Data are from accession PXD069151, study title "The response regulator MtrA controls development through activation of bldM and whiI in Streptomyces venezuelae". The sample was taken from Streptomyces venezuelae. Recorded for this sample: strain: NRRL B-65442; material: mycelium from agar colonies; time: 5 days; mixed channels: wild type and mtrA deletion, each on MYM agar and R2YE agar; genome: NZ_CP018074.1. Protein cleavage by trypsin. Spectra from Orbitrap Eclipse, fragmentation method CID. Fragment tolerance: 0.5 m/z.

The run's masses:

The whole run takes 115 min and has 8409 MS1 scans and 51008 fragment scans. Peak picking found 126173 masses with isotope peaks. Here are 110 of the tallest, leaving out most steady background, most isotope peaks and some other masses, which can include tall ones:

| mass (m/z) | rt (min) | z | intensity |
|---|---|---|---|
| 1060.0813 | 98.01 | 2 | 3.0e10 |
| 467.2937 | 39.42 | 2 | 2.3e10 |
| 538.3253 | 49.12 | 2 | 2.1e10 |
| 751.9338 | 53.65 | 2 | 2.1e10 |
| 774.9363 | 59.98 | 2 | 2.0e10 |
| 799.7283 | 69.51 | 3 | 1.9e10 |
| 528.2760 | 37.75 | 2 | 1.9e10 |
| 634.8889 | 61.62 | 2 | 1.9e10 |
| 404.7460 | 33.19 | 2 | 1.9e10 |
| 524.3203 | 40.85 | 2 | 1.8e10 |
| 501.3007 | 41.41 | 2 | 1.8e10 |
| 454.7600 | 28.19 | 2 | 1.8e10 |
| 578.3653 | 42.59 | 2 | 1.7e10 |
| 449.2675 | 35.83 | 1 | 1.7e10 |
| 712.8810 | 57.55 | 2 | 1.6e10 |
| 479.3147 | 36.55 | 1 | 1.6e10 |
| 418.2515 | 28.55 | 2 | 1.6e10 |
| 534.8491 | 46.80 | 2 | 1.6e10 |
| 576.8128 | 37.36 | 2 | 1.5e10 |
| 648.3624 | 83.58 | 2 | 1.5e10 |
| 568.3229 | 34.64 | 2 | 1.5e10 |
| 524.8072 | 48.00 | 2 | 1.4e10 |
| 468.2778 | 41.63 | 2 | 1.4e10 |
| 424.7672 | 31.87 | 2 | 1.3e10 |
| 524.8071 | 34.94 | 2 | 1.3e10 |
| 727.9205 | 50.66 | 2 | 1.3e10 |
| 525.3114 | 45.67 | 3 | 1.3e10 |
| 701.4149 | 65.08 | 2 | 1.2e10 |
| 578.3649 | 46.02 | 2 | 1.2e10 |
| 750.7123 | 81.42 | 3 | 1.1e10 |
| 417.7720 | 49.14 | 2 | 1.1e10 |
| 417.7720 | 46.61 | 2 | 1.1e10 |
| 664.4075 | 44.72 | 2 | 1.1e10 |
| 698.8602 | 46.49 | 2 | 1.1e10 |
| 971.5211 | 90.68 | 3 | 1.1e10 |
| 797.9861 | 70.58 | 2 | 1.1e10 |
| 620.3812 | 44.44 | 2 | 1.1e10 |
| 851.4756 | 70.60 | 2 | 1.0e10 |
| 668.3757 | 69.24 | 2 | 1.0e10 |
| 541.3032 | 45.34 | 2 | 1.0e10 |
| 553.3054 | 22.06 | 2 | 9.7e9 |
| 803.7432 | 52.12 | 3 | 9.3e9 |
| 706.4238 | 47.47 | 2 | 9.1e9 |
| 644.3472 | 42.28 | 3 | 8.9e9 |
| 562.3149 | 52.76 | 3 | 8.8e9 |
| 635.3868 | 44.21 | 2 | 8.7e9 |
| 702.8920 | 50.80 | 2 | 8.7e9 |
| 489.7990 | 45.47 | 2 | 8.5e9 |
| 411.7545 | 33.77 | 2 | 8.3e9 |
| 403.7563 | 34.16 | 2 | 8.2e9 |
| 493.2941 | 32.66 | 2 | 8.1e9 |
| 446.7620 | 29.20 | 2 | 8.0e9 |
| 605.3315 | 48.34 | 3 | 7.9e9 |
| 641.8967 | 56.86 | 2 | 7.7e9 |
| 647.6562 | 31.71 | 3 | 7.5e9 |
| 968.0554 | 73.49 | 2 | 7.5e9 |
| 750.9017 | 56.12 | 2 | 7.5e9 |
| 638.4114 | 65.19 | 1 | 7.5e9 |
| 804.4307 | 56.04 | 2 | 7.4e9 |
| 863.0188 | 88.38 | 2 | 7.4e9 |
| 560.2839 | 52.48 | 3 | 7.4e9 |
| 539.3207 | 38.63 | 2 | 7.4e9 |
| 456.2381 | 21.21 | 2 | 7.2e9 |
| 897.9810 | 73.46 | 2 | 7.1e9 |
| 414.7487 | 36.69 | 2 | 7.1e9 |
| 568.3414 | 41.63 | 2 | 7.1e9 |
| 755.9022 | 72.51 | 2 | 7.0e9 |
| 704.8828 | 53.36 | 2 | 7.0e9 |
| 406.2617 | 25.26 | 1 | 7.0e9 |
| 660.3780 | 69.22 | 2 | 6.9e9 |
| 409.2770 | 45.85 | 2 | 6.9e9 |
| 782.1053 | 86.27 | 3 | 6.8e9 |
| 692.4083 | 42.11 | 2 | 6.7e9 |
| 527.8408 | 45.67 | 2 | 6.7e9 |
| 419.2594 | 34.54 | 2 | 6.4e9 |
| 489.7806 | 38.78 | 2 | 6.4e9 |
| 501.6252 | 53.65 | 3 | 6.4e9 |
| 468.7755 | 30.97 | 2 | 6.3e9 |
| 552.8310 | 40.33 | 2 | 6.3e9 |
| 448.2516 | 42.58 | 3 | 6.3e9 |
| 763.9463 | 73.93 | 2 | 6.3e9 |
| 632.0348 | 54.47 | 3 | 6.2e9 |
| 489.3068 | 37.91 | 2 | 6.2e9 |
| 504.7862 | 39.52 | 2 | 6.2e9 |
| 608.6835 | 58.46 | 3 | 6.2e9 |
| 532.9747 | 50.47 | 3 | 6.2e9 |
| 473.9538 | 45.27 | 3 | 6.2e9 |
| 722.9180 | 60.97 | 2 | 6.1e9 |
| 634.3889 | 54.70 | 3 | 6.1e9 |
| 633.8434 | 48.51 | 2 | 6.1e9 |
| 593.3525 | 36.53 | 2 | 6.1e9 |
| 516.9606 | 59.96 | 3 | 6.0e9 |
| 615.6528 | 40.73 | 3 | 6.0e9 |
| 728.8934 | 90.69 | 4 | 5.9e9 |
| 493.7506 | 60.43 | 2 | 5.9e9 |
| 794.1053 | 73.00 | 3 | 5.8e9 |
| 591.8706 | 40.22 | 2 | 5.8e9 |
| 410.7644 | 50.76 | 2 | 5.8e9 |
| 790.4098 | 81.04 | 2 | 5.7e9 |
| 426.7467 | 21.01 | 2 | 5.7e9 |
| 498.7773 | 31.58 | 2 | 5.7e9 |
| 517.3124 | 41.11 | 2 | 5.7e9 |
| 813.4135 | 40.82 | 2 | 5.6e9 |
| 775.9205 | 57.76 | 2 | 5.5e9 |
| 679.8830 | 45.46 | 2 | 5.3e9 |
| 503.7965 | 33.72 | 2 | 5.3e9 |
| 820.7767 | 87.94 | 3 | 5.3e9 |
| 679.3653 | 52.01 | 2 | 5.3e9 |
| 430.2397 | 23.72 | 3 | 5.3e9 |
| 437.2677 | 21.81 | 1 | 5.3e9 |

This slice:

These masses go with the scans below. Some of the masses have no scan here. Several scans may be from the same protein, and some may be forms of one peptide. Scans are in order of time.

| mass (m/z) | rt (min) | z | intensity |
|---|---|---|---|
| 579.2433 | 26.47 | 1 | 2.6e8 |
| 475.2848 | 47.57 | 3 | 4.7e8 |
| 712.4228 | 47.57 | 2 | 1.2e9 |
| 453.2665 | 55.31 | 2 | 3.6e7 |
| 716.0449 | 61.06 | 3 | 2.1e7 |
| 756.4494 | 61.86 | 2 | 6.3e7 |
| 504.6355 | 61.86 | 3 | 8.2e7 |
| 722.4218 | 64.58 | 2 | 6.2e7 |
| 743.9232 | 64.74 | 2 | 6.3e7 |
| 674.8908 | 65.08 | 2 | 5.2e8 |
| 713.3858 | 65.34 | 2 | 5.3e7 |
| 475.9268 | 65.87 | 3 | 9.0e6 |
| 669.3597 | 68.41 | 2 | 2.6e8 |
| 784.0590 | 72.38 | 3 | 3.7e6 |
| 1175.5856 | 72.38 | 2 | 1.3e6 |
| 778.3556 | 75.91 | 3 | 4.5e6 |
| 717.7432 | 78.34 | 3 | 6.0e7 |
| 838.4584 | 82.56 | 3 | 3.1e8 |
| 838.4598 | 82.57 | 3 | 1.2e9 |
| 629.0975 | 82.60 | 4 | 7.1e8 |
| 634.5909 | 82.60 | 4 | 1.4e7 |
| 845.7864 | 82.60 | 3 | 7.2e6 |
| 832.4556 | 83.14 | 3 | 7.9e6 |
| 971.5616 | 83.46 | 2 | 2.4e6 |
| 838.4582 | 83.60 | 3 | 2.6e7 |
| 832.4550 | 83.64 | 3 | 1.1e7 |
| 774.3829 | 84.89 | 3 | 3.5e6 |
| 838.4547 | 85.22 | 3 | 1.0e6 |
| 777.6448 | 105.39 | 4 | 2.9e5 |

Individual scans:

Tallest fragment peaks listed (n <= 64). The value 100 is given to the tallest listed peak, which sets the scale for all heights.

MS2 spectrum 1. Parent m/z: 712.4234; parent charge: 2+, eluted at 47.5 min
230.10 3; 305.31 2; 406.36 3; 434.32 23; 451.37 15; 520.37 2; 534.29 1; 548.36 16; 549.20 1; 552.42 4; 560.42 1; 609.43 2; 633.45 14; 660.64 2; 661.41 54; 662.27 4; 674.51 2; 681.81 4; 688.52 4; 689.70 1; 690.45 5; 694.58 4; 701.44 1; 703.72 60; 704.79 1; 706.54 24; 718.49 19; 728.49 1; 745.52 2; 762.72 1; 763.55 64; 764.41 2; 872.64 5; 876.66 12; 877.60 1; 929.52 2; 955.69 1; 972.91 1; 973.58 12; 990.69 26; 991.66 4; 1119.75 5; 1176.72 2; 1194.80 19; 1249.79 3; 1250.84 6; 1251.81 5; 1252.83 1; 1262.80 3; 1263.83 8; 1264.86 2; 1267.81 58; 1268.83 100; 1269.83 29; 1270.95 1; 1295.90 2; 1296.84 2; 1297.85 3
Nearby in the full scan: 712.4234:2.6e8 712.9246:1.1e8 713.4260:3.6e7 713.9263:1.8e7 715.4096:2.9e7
Best candidate: (+304.21)-ENIGPGTK(+304.21) 99%
Fragment assignments: a1 = 406.36; b1 = 434.32; y1 = 451.37; a2 = 520.37; b2 = 548.36; b2 iso1 = 549.20; y2 = 552.42; y3 = 609.43; a3 = 633.45; b3 = 661.41; b3 iso1 = 662.27; y4-H2O = 688.52; y4-H2O iso1 = 689.70; a4 = 690.45; precursor-H2O++ = 703.72; y4 = 706.54; b4 = 718.49; y5-H2O = 745.52; y5 = 763.55; y5 iso1 = 764.41; b6 = 872.64; y6 = 876.66; y6 iso1 = 877.60; b7 = 973.58; y7 = 990.69; y7 iso1 = 991.66

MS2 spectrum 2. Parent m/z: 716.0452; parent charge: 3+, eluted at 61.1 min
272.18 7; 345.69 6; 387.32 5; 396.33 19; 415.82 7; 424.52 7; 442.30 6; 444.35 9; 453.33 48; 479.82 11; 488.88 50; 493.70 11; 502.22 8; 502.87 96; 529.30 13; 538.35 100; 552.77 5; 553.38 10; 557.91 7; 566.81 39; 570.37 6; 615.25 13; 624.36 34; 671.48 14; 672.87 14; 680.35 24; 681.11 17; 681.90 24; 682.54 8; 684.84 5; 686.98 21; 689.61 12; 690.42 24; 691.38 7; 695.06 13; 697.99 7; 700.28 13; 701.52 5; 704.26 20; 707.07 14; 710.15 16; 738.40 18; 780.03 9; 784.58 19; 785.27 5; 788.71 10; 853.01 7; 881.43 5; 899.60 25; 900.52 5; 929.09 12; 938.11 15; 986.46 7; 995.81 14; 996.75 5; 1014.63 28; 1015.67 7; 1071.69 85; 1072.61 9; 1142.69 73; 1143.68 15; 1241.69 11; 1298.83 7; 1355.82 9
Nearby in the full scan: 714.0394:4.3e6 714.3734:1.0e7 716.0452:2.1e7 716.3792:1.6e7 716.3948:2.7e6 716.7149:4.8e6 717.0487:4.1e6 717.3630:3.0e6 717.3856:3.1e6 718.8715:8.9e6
Best candidate: (+304.21)-TFHTGGVAGDDITQGLPR 99%
Fragment assignments: y2 = 272.18; b3++ = 345.69; b4++ = 396.33; y4 = 442.30; b6++ = 453.33; b7++ = 502.87; b8++ = 538.35; b2 = 553.38; b9-H2O++ = 557.91; b9++ = 566.81; y5 = 570.37; b10++ = 624.36; y6 = 671.48; b11-H2O++ = 672.87; b11++ = 681.90; b3 = 690.42; b3 iso1 = 691.38; precursor-H2O+++ = 710.15; b12++ = 738.40; b13-H2O++ = 780.03; y7 = 784.58; y16-H2O++ or b13++ = 788.71; b14++ = 853.01; y8 = 899.60; y8 iso1 = 900.52; b16-H2O++ = 929.09; b16++ = 938.11; y9 = 1014.63; y9 iso1 = 1015.67; y10 = 1071.69; y10 iso1 = 1072.61; y11 = 1142.69; y11 iso1 = 1143.68; y12 = 1241.69; y13 = 1298.83; y14 = 1355.82

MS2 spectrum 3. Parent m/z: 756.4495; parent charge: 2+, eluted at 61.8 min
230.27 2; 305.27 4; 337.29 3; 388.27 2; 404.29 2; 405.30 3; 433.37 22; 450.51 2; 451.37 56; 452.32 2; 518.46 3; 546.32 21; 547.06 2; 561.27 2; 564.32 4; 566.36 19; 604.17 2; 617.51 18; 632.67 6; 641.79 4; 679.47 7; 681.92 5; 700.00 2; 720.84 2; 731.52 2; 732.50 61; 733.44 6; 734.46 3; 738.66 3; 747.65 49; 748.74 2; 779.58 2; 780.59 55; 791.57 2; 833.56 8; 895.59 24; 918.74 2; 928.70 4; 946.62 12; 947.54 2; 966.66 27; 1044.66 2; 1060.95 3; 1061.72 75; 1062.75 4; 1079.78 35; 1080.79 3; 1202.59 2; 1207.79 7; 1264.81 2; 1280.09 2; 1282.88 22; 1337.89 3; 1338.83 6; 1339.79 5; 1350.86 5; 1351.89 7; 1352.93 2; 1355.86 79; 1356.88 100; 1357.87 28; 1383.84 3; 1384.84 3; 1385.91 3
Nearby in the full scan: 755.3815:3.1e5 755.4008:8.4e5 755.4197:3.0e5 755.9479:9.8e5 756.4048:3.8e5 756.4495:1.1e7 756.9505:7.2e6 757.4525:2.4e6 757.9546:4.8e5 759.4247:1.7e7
Best candidate: (+304.21)-QLADTLDK(+304.21) 99%
Fragment assignments: a1 = 405.30; b1 = 433.37; y1 = 451.37; y1 iso1 = 452.32; a2 = 518.46; b2 = 546.32; y2 = 566.36; b3 = 617.51; y3 = 679.47; b4 = 732.50; b4 iso1 = 733.44; precursor-H2O++ = 747.65; y4 = 780.59; b5 = 833.56; y5 = 895.59; b6-H2O = 928.70; b6 = 946.62; b6 iso1 = 947.54; y6 = 966.66; b7-NH3 = 1044.66; b7 = 1061.72; y7 = 1079.78; y7 iso1 = 1080.79

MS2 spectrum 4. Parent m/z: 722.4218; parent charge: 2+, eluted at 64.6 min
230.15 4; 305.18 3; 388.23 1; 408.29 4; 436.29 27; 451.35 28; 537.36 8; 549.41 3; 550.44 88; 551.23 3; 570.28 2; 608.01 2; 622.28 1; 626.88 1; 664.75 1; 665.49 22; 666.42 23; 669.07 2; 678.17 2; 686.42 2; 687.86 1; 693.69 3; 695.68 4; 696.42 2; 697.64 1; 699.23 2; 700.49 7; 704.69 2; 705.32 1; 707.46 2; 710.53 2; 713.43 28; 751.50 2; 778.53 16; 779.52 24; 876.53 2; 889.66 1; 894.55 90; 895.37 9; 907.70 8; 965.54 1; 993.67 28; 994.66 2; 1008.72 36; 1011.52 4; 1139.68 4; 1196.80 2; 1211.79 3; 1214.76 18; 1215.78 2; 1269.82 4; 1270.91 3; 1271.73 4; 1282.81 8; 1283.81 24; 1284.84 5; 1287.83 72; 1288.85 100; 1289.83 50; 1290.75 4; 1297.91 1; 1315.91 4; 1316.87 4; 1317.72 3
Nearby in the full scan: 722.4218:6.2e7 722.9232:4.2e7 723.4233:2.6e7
Best candidate: (+304.21)-MTEIDVK(+304.21) 99%
Fragment assignments: a1 = 408.29; b1 = 436.29; y1 = 451.35; b2 = 537.36; y2 = 550.44; y3 = 665.49; b3 = 666.42; precursor-H2O++ = 713.43; y4 = 778.53; b4 = 779.52; b5-H2O = 876.53; b5 = 894.55; b5 iso1 = 895.37; y5 = 907.70; b6 = 993.67; b6 iso1 = 994.66; y6 = 1008.72

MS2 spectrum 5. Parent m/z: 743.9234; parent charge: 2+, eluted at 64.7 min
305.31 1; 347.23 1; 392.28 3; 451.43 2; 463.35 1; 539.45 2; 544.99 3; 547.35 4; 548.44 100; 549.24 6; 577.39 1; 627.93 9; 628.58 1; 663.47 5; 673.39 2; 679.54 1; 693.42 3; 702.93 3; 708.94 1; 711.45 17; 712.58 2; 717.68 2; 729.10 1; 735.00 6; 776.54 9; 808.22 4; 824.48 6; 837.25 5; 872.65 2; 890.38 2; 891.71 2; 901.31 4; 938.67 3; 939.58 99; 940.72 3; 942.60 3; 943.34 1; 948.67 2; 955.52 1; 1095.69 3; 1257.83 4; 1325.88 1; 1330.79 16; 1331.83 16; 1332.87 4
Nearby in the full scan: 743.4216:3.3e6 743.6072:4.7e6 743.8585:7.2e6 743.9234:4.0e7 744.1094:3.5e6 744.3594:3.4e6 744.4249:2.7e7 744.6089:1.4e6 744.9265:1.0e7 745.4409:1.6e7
Best candidate: (+304.21)-SFGDIDPK(+304.21) 99%
Fragment assignments: b1 = 392.28; y1 = 451.43; b2 = 539.45; y2 = 548.44; y2 iso1 = 549.24; y3 = 663.47; b4-H2O = 693.42; b4 = 711.45; b4 iso1 = 712.58; precursor-H2O++ = 735.00; y4 = 776.54; b5 = 824.48; b6 = 939.58; b6 iso1 = 940.72; y6 = 948.67; y7 = 1095.69

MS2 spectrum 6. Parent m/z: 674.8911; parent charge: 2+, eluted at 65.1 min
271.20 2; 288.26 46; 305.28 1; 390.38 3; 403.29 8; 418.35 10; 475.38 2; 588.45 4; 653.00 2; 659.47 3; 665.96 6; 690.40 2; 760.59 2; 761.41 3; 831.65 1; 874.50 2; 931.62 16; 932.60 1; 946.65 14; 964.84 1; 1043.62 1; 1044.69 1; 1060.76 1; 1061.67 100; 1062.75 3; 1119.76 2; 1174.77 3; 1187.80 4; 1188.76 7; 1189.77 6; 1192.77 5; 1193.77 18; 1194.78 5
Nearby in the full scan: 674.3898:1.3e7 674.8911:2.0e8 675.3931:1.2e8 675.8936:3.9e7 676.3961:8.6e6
Best candidate: (+304.21)-IGLATADDIR 99%
Fragment assignments: y2 = 288.26; a1 = 390.38; y3 = 403.29; b1 = 418.35; b2 = 475.38; b3 = 588.45; b4 = 659.47; precursor-H2O++ = 665.96; b5 = 760.59; y7 = 761.41; b6 = 831.65; y9 = 931.62; y9 iso1 = 932.60; b7 = 946.65; b8-H2O = 1043.62; b8 = 1061.67; b8 iso1 = 1062.75; b9 = 1174.77

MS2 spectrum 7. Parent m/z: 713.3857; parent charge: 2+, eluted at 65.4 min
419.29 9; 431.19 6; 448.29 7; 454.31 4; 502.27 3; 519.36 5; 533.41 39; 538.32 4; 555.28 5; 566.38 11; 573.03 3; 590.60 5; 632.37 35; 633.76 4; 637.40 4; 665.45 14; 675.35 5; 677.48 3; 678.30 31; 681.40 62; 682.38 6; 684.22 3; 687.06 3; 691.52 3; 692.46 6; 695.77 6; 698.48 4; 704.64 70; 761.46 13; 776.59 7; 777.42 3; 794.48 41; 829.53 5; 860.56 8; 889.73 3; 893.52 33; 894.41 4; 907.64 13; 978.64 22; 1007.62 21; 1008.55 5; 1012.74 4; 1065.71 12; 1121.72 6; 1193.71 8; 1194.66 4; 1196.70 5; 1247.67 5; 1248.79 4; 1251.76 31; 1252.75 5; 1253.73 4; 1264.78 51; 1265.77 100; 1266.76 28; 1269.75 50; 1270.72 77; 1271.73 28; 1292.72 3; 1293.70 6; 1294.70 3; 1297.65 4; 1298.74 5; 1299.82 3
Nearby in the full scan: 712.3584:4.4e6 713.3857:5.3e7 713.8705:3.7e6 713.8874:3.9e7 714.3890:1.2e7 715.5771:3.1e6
Best candidate: (+304.21)-NFVELASGER 99%
Fragment assignments: b1 = 419.29; y4 = 448.29; y5-NH3 = 502.27; y5 = 519.36; a2 = 538.32; b2 = 566.38; y6 = 632.37; a3 = 637.40; b3 = 665.45; precursor-H2O++ = 704.64; y7 = 761.46; b4-H2O = 776.59; b4 = 794.48; y8 = 860.56; b5 = 907.64; b6 = 978.64; y9 = 1007.62; y9 iso1 = 1008.55; b7 = 1065.71; b9 = 1251.76; b9 iso1 = 1252.75

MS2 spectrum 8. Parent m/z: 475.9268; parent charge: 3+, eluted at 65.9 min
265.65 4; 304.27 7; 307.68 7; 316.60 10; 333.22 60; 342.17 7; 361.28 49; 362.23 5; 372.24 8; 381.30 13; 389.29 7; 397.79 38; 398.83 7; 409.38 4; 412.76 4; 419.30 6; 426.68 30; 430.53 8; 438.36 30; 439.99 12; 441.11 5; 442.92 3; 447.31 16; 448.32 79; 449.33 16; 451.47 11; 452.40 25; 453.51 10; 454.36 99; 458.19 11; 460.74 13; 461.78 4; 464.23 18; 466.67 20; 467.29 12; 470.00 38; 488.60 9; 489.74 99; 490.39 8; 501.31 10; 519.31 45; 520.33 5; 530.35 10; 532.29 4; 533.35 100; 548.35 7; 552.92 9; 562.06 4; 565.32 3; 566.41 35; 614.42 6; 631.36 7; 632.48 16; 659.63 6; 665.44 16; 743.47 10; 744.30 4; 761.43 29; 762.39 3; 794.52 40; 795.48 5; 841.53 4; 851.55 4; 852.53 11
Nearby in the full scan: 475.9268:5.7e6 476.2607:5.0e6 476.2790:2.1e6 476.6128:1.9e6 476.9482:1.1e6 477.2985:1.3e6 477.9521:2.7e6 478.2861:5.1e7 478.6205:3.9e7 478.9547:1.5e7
The same neutral mass as scan 7, at another charge. The peaks in common include that scan's b1, b2, b3, b4, y4, y5, y6 and y7.
Best candidate: (+304.21)-NFVELASGER 99%
Fragment assignments: y2 = 304.27; y6++ = 316.60; y3 = 361.28; y3 iso1 = 362.23; y7-H2O++ = 372.24; y7++ = 381.30; b1 = 419.30; y4 = 448.32; y4 iso1 = 449.33; b5++ = 454.36; precursor-H2O+++ = 470.00; b6++ = 489.74; y5-H2O = 501.31; y5 = 519.31; y5 iso1 = 520.33; b7++ = 533.35; b2-H2O = 548.35; b8-H2O++ = 552.92; b8++ = 562.06; b2 = 566.41; y6-H2O = 614.42; y6 = 632.48; b3 = 665.44; y7-H2O = 743.47; y7-H2O iso1 = 744.30; y7 = 761.43; y7 iso1 = 762.39; b4 = 794.52; b4 iso1 = 795.48

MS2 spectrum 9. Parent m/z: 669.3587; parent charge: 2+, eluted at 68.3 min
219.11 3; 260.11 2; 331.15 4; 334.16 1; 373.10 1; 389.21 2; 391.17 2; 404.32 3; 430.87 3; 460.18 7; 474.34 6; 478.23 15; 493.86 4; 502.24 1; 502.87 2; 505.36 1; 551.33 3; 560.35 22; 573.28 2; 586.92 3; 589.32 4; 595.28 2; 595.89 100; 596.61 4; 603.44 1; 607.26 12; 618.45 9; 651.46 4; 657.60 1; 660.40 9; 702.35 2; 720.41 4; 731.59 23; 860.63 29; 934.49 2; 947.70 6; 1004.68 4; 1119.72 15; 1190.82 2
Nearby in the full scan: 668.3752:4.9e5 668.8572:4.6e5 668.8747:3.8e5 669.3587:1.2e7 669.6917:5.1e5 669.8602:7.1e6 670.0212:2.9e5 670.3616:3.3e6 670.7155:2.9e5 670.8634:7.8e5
Best candidate: (+304.21)-VTIIESGDAE 99%
Fragment assignments: y2 = 219.11; y3 = 334.16; y4 = 391.17; b1 = 404.32; y5-H2O = 460.18; y5 = 478.23; b2 = 505.36; y6-H2O = 589.32; y6 = 607.26; b3 = 618.45; precursor-H2O++ = 660.40; y7-H2O = 702.35; y7 = 720.41; b4 = 731.59; b5 = 860.63; y9 = 934.49; b6 = 947.70; b7 = 1004.68; b8 = 1119.72; b9 = 1190.82

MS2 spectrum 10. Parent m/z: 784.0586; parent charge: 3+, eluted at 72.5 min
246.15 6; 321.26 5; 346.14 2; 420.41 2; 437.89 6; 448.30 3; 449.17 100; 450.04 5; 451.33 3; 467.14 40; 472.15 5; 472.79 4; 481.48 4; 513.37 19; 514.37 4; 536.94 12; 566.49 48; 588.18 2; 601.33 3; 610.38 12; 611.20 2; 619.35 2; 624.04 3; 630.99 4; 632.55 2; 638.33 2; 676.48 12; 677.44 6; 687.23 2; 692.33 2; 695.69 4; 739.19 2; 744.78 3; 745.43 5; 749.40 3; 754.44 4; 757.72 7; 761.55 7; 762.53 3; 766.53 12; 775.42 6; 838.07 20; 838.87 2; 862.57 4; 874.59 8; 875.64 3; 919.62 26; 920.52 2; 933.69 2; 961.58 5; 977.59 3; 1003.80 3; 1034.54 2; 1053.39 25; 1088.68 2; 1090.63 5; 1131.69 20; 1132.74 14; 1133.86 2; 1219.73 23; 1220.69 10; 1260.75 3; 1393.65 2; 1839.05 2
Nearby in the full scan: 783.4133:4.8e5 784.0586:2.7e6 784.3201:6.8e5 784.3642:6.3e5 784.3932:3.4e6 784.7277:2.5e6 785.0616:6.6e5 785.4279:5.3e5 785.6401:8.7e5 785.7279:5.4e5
Best candidate: (+304.21)-QAGAELSEDPADWYPAVAR 90%
Fragment assignments: y2 = 246.15; y5 = 513.37; y5 iso1 = 514.37; y11++ = 630.99; y6 = 676.48; y6 iso1 = 677.44; y12++ = 695.69; y13++ = 739.19; b5 = 761.55; b5 iso1 = 762.53; b13++ = 838.07; y7 = 862.57; b6 = 874.59; b6 iso1 = 875.64; b14++ = 919.62; b7 = 961.58; y8 = 977.59; b16++ = 1003.80; b17++ = 1053.39; b8 = 1090.63; y11 = 1260.75

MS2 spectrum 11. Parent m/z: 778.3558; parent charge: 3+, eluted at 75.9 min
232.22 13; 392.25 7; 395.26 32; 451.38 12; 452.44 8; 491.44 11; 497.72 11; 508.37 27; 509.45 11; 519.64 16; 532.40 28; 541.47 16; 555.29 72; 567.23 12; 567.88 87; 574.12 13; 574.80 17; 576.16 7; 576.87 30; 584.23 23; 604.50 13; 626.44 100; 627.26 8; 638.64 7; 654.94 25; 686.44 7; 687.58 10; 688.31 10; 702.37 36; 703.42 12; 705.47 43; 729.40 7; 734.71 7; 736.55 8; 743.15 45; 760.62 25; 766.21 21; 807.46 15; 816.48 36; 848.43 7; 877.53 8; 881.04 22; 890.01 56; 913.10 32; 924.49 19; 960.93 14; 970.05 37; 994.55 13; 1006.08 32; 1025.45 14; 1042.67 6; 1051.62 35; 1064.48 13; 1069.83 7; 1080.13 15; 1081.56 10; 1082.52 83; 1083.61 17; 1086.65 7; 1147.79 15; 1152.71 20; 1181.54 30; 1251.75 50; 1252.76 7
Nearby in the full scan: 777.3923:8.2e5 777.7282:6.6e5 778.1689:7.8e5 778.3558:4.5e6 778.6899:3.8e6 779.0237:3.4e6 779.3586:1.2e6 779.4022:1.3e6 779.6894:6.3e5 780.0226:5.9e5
Best candidate: (+304.21)-SVLTC(+57.02)ESAVGTC(+47.98)AFC(+57.02)YGR 85%
Fragment assignments: y2 = 232.22; b1 = 392.25; y3 = 395.26; b2 = 491.44; b7++ or y9++ = 541.47; y4 = 555.29; b8++ = 576.87; b3 = 604.50; b9++ = 626.44; b10++ = 654.94; b4-H2O = 687.58; y5 = 702.37; y5 iso1 = 703.42; b4 or b11++ = 705.47; y13++ = 734.71; b13-H2O++ = 807.46; b13++ = 816.48; b14-H2O++ = 881.04; b14++ = 890.01; y16-H2O++ = 913.10; y7 = 924.49; b15++ = 970.05; b6 = 994.55; y8 = 1025.45; b16-H2O++ = 1042.67; b16++ = 1051.62; y9-H2O = 1064.48; b17++ = 1080.13; b7 = 1081.56; y9 = 1082.52; y9 iso1 = 1083.61; b8 = 1152.71; y10 = 1181.54; b9 = 1251.75; b9 iso1 = 1252.76

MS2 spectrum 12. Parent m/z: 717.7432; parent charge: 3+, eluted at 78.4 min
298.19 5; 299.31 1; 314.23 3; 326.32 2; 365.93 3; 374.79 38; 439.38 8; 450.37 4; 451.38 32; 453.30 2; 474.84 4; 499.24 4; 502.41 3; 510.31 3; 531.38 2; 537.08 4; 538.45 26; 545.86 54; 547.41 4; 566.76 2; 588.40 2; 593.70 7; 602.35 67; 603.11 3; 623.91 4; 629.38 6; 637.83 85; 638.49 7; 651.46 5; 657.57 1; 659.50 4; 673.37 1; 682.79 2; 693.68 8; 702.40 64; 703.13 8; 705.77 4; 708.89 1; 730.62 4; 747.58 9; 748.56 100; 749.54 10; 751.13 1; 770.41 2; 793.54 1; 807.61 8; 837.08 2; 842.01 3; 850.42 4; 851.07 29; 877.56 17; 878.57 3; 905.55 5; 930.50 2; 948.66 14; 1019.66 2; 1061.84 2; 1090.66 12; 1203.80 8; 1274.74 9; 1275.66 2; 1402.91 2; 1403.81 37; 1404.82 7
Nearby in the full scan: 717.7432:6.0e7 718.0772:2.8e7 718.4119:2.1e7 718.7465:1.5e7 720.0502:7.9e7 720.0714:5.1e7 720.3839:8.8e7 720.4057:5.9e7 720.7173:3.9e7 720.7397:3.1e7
Best candidate: (+304.21)-ELSDGVNALAEPLSK(+304.21) 99%
Fragment assignments: y4++ = 374.79; y5++ = 439.38; y1 = 451.38; y6++ = 474.84; b7++ = 510.31; y7++ = 531.38; y2 = 538.45; b8++ = 545.86; b2 = 547.41; b9++ = 602.35; y9++ = 623.91; b10++ = 637.83; y3 = 651.46; b11++ or y11++ = 702.40; y4-H2O = 730.62; y4 = 748.56; b13++ = 807.61; b14-H2O++ = 842.01; y5 = 877.56; y5 iso1 = 878.57; b6 = 905.55; y6 = 948.66; b7 = 1019.66; y7 = 1061.84; b8 = 1090.66; b9 = 1203.80; b10 = 1274.74; b10 iso1 = 1275.66; y11 = 1402.91; b11 = 1403.81; b11 iso1 = 1404.82

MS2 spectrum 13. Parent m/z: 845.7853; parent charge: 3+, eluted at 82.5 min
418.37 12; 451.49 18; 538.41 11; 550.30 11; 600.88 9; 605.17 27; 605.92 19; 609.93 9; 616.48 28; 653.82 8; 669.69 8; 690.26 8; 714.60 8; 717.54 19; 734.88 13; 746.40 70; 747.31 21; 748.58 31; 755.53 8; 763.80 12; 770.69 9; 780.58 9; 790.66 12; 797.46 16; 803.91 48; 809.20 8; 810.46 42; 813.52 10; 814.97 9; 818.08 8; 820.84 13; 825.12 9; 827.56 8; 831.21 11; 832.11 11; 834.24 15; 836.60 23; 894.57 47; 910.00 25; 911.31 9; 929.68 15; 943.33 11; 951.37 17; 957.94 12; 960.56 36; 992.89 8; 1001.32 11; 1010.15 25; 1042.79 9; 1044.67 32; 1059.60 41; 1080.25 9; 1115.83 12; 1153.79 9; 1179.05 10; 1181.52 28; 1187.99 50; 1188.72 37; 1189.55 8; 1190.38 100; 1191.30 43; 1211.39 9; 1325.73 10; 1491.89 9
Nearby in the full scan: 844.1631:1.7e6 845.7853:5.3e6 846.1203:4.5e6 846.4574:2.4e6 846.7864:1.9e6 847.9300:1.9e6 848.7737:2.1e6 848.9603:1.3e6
Best candidate: (+304.21)-IVVTPDDGTDETAFPISK(+304.21) + a sodium ion in place of a proton (+21.982 Da) (site open) 90%
Fragment assignments: b1 = 418.37; y1 = 451.49; y2 = 538.41; y8++ = 609.93; b3 = 616.48; b4 = 717.54; b11++ = 734.88; y11++ = 746.40; y4 = 748.58; y12++ = 803.91; b14++ = 894.57; y14++ = 910.00; b6 = 929.68; b15++ = 943.33; y15++ = 960.56; y16++ = 1010.15; b7 = 1044.67; y17++ = 1059.60; y11 = 1491.89

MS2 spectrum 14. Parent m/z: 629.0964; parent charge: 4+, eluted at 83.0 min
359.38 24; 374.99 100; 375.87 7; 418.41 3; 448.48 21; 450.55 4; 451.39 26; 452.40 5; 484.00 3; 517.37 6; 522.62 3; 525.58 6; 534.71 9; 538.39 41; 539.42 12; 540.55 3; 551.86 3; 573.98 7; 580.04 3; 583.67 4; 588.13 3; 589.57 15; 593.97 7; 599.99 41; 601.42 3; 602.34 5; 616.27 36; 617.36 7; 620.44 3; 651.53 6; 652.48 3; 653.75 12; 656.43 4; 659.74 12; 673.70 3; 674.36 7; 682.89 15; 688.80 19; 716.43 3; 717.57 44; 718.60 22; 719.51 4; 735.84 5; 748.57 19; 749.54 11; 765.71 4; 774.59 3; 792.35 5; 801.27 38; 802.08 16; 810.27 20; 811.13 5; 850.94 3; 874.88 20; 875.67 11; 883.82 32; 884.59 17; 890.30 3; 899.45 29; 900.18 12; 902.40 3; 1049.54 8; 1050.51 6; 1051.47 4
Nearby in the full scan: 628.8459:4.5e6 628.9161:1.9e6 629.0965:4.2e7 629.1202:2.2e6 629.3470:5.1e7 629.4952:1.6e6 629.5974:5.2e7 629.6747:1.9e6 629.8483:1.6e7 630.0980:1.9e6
Relative to scan 13, this peptide measures about 21.98 Da lighter. The peaks in common include scan 13's b1, b4, y1, y2 and y4. Moved by the same mass, divided by the ion's charge: scan 13's b14++ to 883.82.
Best candidate: (+304.21)-IVVTPDDGTDETAFPISK(+304.21) 98%
Fragment assignments: b4++ = 359.38; y4++ = 374.99; b1 = 418.41; y5++ = 448.48; y1 = 451.39; y1 iso1 = 452.40; b2 = 517.37; y2 = 538.39; y2 iso1 = 539.42; y3 = 651.53; y3 iso1 = 652.48; y9++ = 656.43; b10++ = 659.74; b4 = 717.57; b4 iso1 = 718.60; y4 = 748.57; y4 iso1 = 749.54; b12++ = 774.59; b13-H2O++ = 801.27; b13++ = 810.27; b14++ = 883.82

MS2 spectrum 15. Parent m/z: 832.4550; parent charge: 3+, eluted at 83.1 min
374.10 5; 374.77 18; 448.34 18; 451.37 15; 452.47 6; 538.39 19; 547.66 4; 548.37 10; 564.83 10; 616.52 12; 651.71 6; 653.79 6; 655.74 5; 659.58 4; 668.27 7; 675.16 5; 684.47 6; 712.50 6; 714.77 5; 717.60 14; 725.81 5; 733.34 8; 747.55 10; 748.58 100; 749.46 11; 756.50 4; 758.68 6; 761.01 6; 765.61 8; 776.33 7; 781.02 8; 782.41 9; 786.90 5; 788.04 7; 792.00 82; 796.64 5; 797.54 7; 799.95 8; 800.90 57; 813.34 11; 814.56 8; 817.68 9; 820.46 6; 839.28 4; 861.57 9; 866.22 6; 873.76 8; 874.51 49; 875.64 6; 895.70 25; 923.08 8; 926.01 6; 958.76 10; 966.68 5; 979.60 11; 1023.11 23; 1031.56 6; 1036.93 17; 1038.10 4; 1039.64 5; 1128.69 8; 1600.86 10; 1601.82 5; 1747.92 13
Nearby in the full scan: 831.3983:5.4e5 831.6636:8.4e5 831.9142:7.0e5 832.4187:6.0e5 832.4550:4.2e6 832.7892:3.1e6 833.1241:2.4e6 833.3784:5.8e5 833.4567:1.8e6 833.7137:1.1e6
Best candidate: (+304.21)-IVVTPDDGTDE(-18.01)TAFPISK(+304.21) 20% / (+304.21)-IVVTPDDGTD(-18.01)ETAFPISK(+304.21) 15% / (+304.21)-IVVTPD(-18.01)DGTDETAFPISK(+304.21) 15% / (+304.21)-IVVTPDD(-18.01)GTDETAFPISK(+304.21) 15%
Fragment assignments, assuming the first: y4++ = 374.77; y5++ = 448.34; y1 = 451.37; y2 = 538.39; b3 = 616.52; b10++ = 659.58; b4 or y11-H2O++ = 717.60; y4 = 748.58; y4 iso1 = 749.46; b12-H2O++ = 756.50; b12++ = 765.61; b13-H2O++ = 792.00; b5-H2O = 796.64; b13++ = 800.90; b14++ = 874.51; y5 = 895.70; b15++ = 923.08; y6 = 966.68; b16++ = 979.60; b17++ = 1023.11; y17++ = 1039.64; b13 = 1600.86; b13 iso1 = 1601.82; b14 = 1747.92

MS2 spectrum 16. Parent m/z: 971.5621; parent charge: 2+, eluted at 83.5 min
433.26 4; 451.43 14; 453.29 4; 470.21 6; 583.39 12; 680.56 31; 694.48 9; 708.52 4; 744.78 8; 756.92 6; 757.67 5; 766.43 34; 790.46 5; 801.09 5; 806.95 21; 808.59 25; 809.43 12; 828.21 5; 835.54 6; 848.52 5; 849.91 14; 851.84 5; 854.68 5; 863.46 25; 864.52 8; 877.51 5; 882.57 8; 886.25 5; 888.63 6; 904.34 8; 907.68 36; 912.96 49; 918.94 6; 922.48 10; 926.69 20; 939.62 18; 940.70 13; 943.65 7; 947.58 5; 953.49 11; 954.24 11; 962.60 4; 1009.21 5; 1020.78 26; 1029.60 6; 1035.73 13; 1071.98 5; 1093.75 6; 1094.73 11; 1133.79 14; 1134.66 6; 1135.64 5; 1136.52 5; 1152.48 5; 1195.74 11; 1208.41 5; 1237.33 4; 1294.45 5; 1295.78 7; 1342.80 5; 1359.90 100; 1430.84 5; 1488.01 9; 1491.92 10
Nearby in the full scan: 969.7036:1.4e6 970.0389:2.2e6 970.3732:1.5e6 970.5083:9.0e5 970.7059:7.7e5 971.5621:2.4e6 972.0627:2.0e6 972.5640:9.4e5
Best candidate: LLDLGAPEIIVNNEK(+304.21) 99%
Fragment assignments: y1 = 451.43; b6 = 583.39; b7 or y9++ = 680.56; y3 = 694.48; y4-H2O = 790.46; y12++ = 801.09; y4 = 808.59; y4 iso1 = 809.43; y5 = 907.68; y6 = 1020.78; b10 = 1035.73; y7 = 1133.79; y9-NH3 = 1342.80; y9 = 1359.90; y10 = 1430.84; y11 = 1488.01; b14 = 1491.92

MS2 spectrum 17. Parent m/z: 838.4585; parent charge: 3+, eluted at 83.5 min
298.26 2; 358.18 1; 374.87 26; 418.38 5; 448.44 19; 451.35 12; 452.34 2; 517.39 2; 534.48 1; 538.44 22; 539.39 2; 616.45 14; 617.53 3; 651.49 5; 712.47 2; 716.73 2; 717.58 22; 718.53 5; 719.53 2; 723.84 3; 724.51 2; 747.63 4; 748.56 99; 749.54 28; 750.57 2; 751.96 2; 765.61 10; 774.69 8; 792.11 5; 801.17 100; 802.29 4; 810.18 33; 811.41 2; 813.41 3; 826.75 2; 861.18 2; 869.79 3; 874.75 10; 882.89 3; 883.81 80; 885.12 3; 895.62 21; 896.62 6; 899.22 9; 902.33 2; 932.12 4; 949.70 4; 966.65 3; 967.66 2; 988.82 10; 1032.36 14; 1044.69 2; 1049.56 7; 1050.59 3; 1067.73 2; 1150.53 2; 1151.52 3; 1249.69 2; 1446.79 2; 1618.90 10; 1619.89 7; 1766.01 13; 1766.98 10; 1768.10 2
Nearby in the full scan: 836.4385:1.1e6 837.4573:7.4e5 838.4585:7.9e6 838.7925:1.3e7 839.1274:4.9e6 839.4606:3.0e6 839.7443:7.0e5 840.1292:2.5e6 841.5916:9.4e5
The same neutral mass as scan 14, in a different charge state. Shared peaks include that scan's b13++, b14++, y1, y2, y3, y4, y4++ and y5++.
Best candidate: (+304.21)-IVVTPDDGTDETAFPISK(+304.21) 99%
Fragment assignments: y4++ = 374.87; b1 = 418.38; y5++ = 448.44; y1 = 451.35; y1 iso1 = 452.34; b2 = 517.39; y2 = 538.44; y2 iso1 = 539.39; b3 = 616.45; b3 iso1 = 617.53; y3 = 651.49; b4 = 717.58; b4 iso1 = 718.53; b11++ = 723.84; y4 = 748.56; y4 iso1 = 749.54; b12-H2O++ = 765.61; b12++ = 774.69; b13-H2O++ = 801.17; b13++ = 810.18; b14-H2O++ = 874.75; b14++ = 883.81; y5 = 895.62; y5 iso1 = 896.62; y14++ = 899.22; b15++ = 932.12; y6 = 966.65; y6 iso1 = 967.66; b16++ = 988.82; b17++ = 1032.36; b7 = 1044.69; y7 = 1067.73; b11 = 1446.79; b13 = 1618.90; b13 iso1 = 1619.89; b14 = 1766.01; b14 iso1 = 1766.98

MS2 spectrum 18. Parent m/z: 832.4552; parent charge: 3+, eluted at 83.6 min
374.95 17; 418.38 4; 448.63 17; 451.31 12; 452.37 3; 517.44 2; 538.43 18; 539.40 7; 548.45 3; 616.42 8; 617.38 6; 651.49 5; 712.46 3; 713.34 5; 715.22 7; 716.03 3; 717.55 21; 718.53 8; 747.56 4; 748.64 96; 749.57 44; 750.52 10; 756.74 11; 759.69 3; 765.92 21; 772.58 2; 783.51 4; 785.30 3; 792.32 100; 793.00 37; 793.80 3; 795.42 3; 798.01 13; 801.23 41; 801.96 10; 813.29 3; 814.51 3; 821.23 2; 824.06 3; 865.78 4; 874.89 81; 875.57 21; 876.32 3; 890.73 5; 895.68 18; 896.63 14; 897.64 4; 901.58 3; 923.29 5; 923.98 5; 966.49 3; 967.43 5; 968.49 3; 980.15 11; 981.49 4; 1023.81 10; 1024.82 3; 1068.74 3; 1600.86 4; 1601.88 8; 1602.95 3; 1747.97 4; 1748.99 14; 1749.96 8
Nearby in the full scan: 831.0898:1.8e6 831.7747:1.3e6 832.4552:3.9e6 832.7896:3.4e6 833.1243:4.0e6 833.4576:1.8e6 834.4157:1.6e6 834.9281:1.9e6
Best candidate: (+304.21)-IVVTPD(-18.01)DGTDETAFPISK(+304.21) 20% / (+304.21)-IVVTPDDGTD(-18.01)ETAFPISK(+304.21) 15% / (+304.21)-IVVTPDD(-18.01)GTDETAFPISK(+304.21) 15% / (+304.21)-IVVTPDDGT(-18.01)DETAFPISK(+304.21) 15%
Fragment assignments, assuming the first: y4++ = 374.95; b1 = 418.38; y5++ = 448.63; y1 = 451.31; y1 iso1 = 452.37; b2 = 517.44; y2 = 538.43; y2 iso1 = 539.40; b3 = 616.42; y3 = 651.49; b11++ = 715.22; b4 = 717.55; b4 iso1 = 718.53; y4 = 748.64; y4 iso1 = 749.57; b12-H2O++ = 756.74; y12++ = 793.00; b13++ = 801.23; b14++ = 874.89; y5 = 895.68; b15++ = 923.29; y6 = 966.49; b13 = 1600.86; b14 = 1747.97

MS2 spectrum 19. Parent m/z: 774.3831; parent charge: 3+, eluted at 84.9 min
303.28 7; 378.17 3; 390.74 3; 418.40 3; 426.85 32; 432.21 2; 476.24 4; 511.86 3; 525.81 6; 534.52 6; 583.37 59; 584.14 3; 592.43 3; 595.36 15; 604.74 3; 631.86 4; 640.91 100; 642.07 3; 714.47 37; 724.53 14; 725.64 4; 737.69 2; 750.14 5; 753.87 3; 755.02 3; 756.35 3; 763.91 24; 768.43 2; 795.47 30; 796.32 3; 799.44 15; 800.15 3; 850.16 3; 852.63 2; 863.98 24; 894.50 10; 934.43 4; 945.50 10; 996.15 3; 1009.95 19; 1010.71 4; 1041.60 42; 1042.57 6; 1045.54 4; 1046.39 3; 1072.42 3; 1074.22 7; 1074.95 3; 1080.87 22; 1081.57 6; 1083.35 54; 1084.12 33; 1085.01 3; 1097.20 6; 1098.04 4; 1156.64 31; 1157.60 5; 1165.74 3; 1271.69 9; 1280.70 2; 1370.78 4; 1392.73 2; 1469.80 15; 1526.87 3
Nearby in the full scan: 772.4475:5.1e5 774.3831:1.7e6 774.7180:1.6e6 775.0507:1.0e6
Best candidate: (+304.21)-FREDVVDDFVAEYEAGR 99%
Fragment assignments: y3 = 303.28; b4++ = 426.85; y4 = 432.21; b7++ = 583.37; y5 = 595.36; b8++ = 640.91; b9++ = 714.47; y6 = 724.53; y6 iso1 = 725.64; b10++ = 763.91; y7 = 795.47; y7 iso1 = 796.32; b11++ = 799.44; b4 = 852.63; b12++ = 863.98; y8 = 894.50; b13++ = 945.50; b14++ = 1009.95; y9 = 1041.60; y9 iso1 = 1042.57; b15++ = 1045.54; b16++ = 1074.22; y10 = 1156.64; y10 iso1 = 1157.60; b7 = 1165.74; y11 = 1271.69; b8 = 1280.70; y12 = 1370.78; y13 = 1469.80; b10 = 1526.87

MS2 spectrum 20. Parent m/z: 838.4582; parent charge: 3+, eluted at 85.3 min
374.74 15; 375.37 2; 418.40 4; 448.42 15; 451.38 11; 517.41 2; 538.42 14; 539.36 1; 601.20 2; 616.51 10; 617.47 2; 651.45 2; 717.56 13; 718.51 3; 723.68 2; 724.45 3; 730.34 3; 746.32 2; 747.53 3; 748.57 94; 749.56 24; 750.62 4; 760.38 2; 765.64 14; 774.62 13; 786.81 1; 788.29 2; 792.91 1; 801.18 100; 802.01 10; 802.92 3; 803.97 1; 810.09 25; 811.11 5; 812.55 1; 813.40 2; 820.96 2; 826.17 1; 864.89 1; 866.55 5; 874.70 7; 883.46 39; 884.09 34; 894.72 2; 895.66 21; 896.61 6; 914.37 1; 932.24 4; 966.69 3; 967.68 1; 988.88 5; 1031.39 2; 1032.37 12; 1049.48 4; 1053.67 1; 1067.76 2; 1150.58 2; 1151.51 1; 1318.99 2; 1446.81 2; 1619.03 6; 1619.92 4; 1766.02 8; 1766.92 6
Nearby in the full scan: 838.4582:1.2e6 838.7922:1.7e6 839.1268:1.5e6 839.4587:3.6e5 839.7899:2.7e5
Same precursor as scan 17, but 2 min later. The peaks in common include that scan's y1, y2, y4, y4++, y5, y5++, y6 and y7.
Best candidate: (+304.21)-IVVTPDDGTDETAFPISK(+304.21) 99%
Fragment assignments: y4++ = 374.74; b1 = 418.40; y5++ = 448.42; y1 = 451.38; b2 = 517.41; y2 = 538.42; y2 iso1 = 539.36; b3 = 616.51; b3 iso1 = 617.47; b4 = 717.56; b4 iso1 = 718.51; y4 = 748.57; y4 iso1 = 749.56; b12-H2O++ = 765.64; b12++ = 774.62; b13-H2O++ = 801.18; b13++ = 810.09; b14-H2O++ = 874.70; b14++ = 883.46; y5 = 895.66; y5 iso1 = 896.61; b15++ = 932.24; y6 = 966.69; y6 iso1 = 967.68; b17++ = 1032.37; y7 = 1067.76; b11 = 1446.81; b13 = 1619.03; b13 iso1 = 1619.92; b14 = 1766.02; b14 iso1 = 1766.92

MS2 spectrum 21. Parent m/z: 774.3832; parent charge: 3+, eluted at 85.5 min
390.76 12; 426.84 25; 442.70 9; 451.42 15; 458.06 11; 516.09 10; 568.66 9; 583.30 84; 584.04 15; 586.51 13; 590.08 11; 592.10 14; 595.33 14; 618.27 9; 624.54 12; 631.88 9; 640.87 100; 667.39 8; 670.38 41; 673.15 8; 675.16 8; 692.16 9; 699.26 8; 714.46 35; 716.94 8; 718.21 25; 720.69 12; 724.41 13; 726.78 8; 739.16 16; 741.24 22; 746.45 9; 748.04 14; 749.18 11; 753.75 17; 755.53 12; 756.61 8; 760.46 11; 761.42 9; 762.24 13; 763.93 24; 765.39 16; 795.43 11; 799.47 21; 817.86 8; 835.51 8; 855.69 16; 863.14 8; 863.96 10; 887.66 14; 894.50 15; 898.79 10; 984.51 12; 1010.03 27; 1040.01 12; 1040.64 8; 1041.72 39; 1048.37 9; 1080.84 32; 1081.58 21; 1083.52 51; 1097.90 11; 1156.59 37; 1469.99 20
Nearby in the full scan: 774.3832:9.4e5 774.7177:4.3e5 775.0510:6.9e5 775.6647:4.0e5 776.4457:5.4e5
Same precursor as scan 19. The peaks in common include that scan's b14++, y5, y6, y7, y8, y9, y10 and y13.
Best candidate: (+304.21)-FREDVVDDFVAEYEAGR 99%
Fragment assignments: b4++ = 426.84; b7++ = 583.30; y5 = 595.33; b8++ = 640.87; b9++ = 714.46; y6 = 724.41; b10++ = 763.93; y7 = 795.43; b11++ = 799.47; b4-NH3 = 835.51; b12++ = 863.96; y8 = 894.50; b14++ = 1010.03; y9 = 1041.72; y10 = 1156.59; y13 = 1469.99

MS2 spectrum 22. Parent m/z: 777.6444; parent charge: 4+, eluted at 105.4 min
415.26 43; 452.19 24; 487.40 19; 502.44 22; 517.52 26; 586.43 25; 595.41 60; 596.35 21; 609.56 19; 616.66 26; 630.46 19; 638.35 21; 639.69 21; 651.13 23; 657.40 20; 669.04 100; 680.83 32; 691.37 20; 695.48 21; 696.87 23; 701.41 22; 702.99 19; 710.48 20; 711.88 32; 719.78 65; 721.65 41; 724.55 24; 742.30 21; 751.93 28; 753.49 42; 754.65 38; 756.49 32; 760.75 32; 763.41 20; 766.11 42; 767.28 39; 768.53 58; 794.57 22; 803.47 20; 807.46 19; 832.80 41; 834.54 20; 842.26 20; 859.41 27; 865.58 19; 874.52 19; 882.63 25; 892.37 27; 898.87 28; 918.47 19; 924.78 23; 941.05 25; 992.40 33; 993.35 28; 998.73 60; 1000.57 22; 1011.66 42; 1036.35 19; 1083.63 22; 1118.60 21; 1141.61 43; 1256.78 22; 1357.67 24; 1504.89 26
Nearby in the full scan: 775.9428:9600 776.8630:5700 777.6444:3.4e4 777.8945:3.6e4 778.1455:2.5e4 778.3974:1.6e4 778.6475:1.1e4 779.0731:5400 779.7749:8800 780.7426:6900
Best candidate: unknown

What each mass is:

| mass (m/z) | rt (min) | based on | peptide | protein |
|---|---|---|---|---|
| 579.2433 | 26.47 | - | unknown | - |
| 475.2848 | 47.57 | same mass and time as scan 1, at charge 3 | (+304.21)-ENIGPGTK(+304.21) | Peptidase M75 (A0A5P2AWY6) |
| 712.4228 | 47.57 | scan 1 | (+304.21)-ENIGPGTK(+304.21) | Peptidase M75 (A0A5P2AWY6) |
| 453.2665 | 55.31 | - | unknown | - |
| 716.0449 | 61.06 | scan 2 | (+304.21)-TFHTGGVAGDDITQGLPR | rpoC |
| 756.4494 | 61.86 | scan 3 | (+304.21)-QLADTLDK(+304.21) | Peptidase M75 (A0A5P2AWY6) |
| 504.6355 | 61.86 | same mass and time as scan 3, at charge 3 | (+304.21)-QLADTLDK(+304.21) | Peptidase M75 (A0A5P2AWY6) |
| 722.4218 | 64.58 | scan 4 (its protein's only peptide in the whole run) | (+304.21)-MTEIDVK(+304.21) | DNA-binding protein (A0A5P2AYE8) (rests on one peptide) |
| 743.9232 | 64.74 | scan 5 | (+304.21)-SFGDIDPK(+304.21) | Peptidase M75 (A0A5P2AWY6) |
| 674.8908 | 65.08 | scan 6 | (+304.21)-IGLATADDIR | rpoC |
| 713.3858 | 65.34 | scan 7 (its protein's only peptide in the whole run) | (+304.21)-NFVELASGER | Peptidyl-prolyl cis-trans isomerase (A0A5P2B3V7) (rests on one peptide) |
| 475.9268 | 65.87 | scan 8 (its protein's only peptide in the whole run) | (+304.21)-NFVELASGER | Peptidyl-prolyl cis-trans isomerase (A0A5P2B3V7) (rests on one peptide) |
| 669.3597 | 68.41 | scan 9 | (+304.21)-VTIIESGDAE | rpoC |
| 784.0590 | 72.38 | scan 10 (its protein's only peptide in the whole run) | (+304.21)-QAGAELSEDPADWYPAVAR | N-acetylmuramoyl-L-alanine amidase (A0A5P2B372) (rests on one peptide) |
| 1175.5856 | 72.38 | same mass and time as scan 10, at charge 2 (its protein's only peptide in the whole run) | (+304.21)-QAGAELSEDPADWYPAVAR | N-acetylmuramoyl-L-alanine amidase (A0A5P2B372) (rests on one peptide) |
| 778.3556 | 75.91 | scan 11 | (+304.21)-SVLTC(+57.02)ESAVGTC(+47.98)AFC(+57.02)YGR | rpoC |
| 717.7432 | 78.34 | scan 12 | (+304.21)-ELSDGVNALAEPLSK(+304.21) | a variant or close relative of Peptidase M75 (A0A5P2AWY6) |
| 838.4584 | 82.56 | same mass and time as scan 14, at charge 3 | (+304.21)-IVVTPDDGTDETAFPISK(+304.21) | rpoC |
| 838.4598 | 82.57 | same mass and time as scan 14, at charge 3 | (+304.21)-IVVTPDDGTDETAFPISK(+304.21) | rpoC |
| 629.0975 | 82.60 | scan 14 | (+304.21)-IVVTPDDGTDETAFPISK(+304.21) | rpoC |
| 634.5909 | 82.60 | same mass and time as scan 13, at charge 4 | (+304.21)-IVVTPDDGTDETAFPISK(+304.21) with a sodium ion in place of a proton (+21.982 Da) (unlocalised) | rpoC |
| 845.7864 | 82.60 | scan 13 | (+304.21)-IVVTPDDGTDETAFPISK(+304.21) + a sodium ion in place of a proton (+21.982 Da) (site open) | rpoC |
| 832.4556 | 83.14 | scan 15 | (+304.21)-IVVTPDDGTDE(-18.01)TAFPISK(+304.21) (only a guess) | rpoC, if the peptide is right |
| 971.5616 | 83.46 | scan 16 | LLDLGAPEIIVNNEK(+304.21) | rpoC |
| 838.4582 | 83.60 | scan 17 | (+304.21)-IVVTPDDGTDETAFPISK(+304.21) | rpoC |
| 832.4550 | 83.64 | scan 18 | (+304.21)-IVVTPD(-18.01)DGTDETAFPISK(+304.21) (only a guess) | rpoC, if the peptide is right |
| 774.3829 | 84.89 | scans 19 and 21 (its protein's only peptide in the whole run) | (+304.21)-FREDVVDDFVAEYEAGR | mnmA (rests on one peptide) |
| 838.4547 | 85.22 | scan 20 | (+304.21)-IVVTPDDGTDETAFPISK(+304.21) | rpoC |
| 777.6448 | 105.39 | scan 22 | unknown | - |

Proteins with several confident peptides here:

- Scans 1, 3, 5 and 12: 4 peptides of Peptidase M75 (DEJ46_28490, A0A5P2AWY6) or of its close relatives.
- Scans 2, 6, 9, 11, 13, 14, 16, 17 and 20: 6 peptides of DNA-directed RNA polymerase subunit beta' (rpoC, A0A5P2AQ25). These scans cover residues 12-21, 357-371, 963-980, 1013-1030, 1064-1081 and 1153-1162 of its 1304 residues. Scans 15 and 18 may belong here too.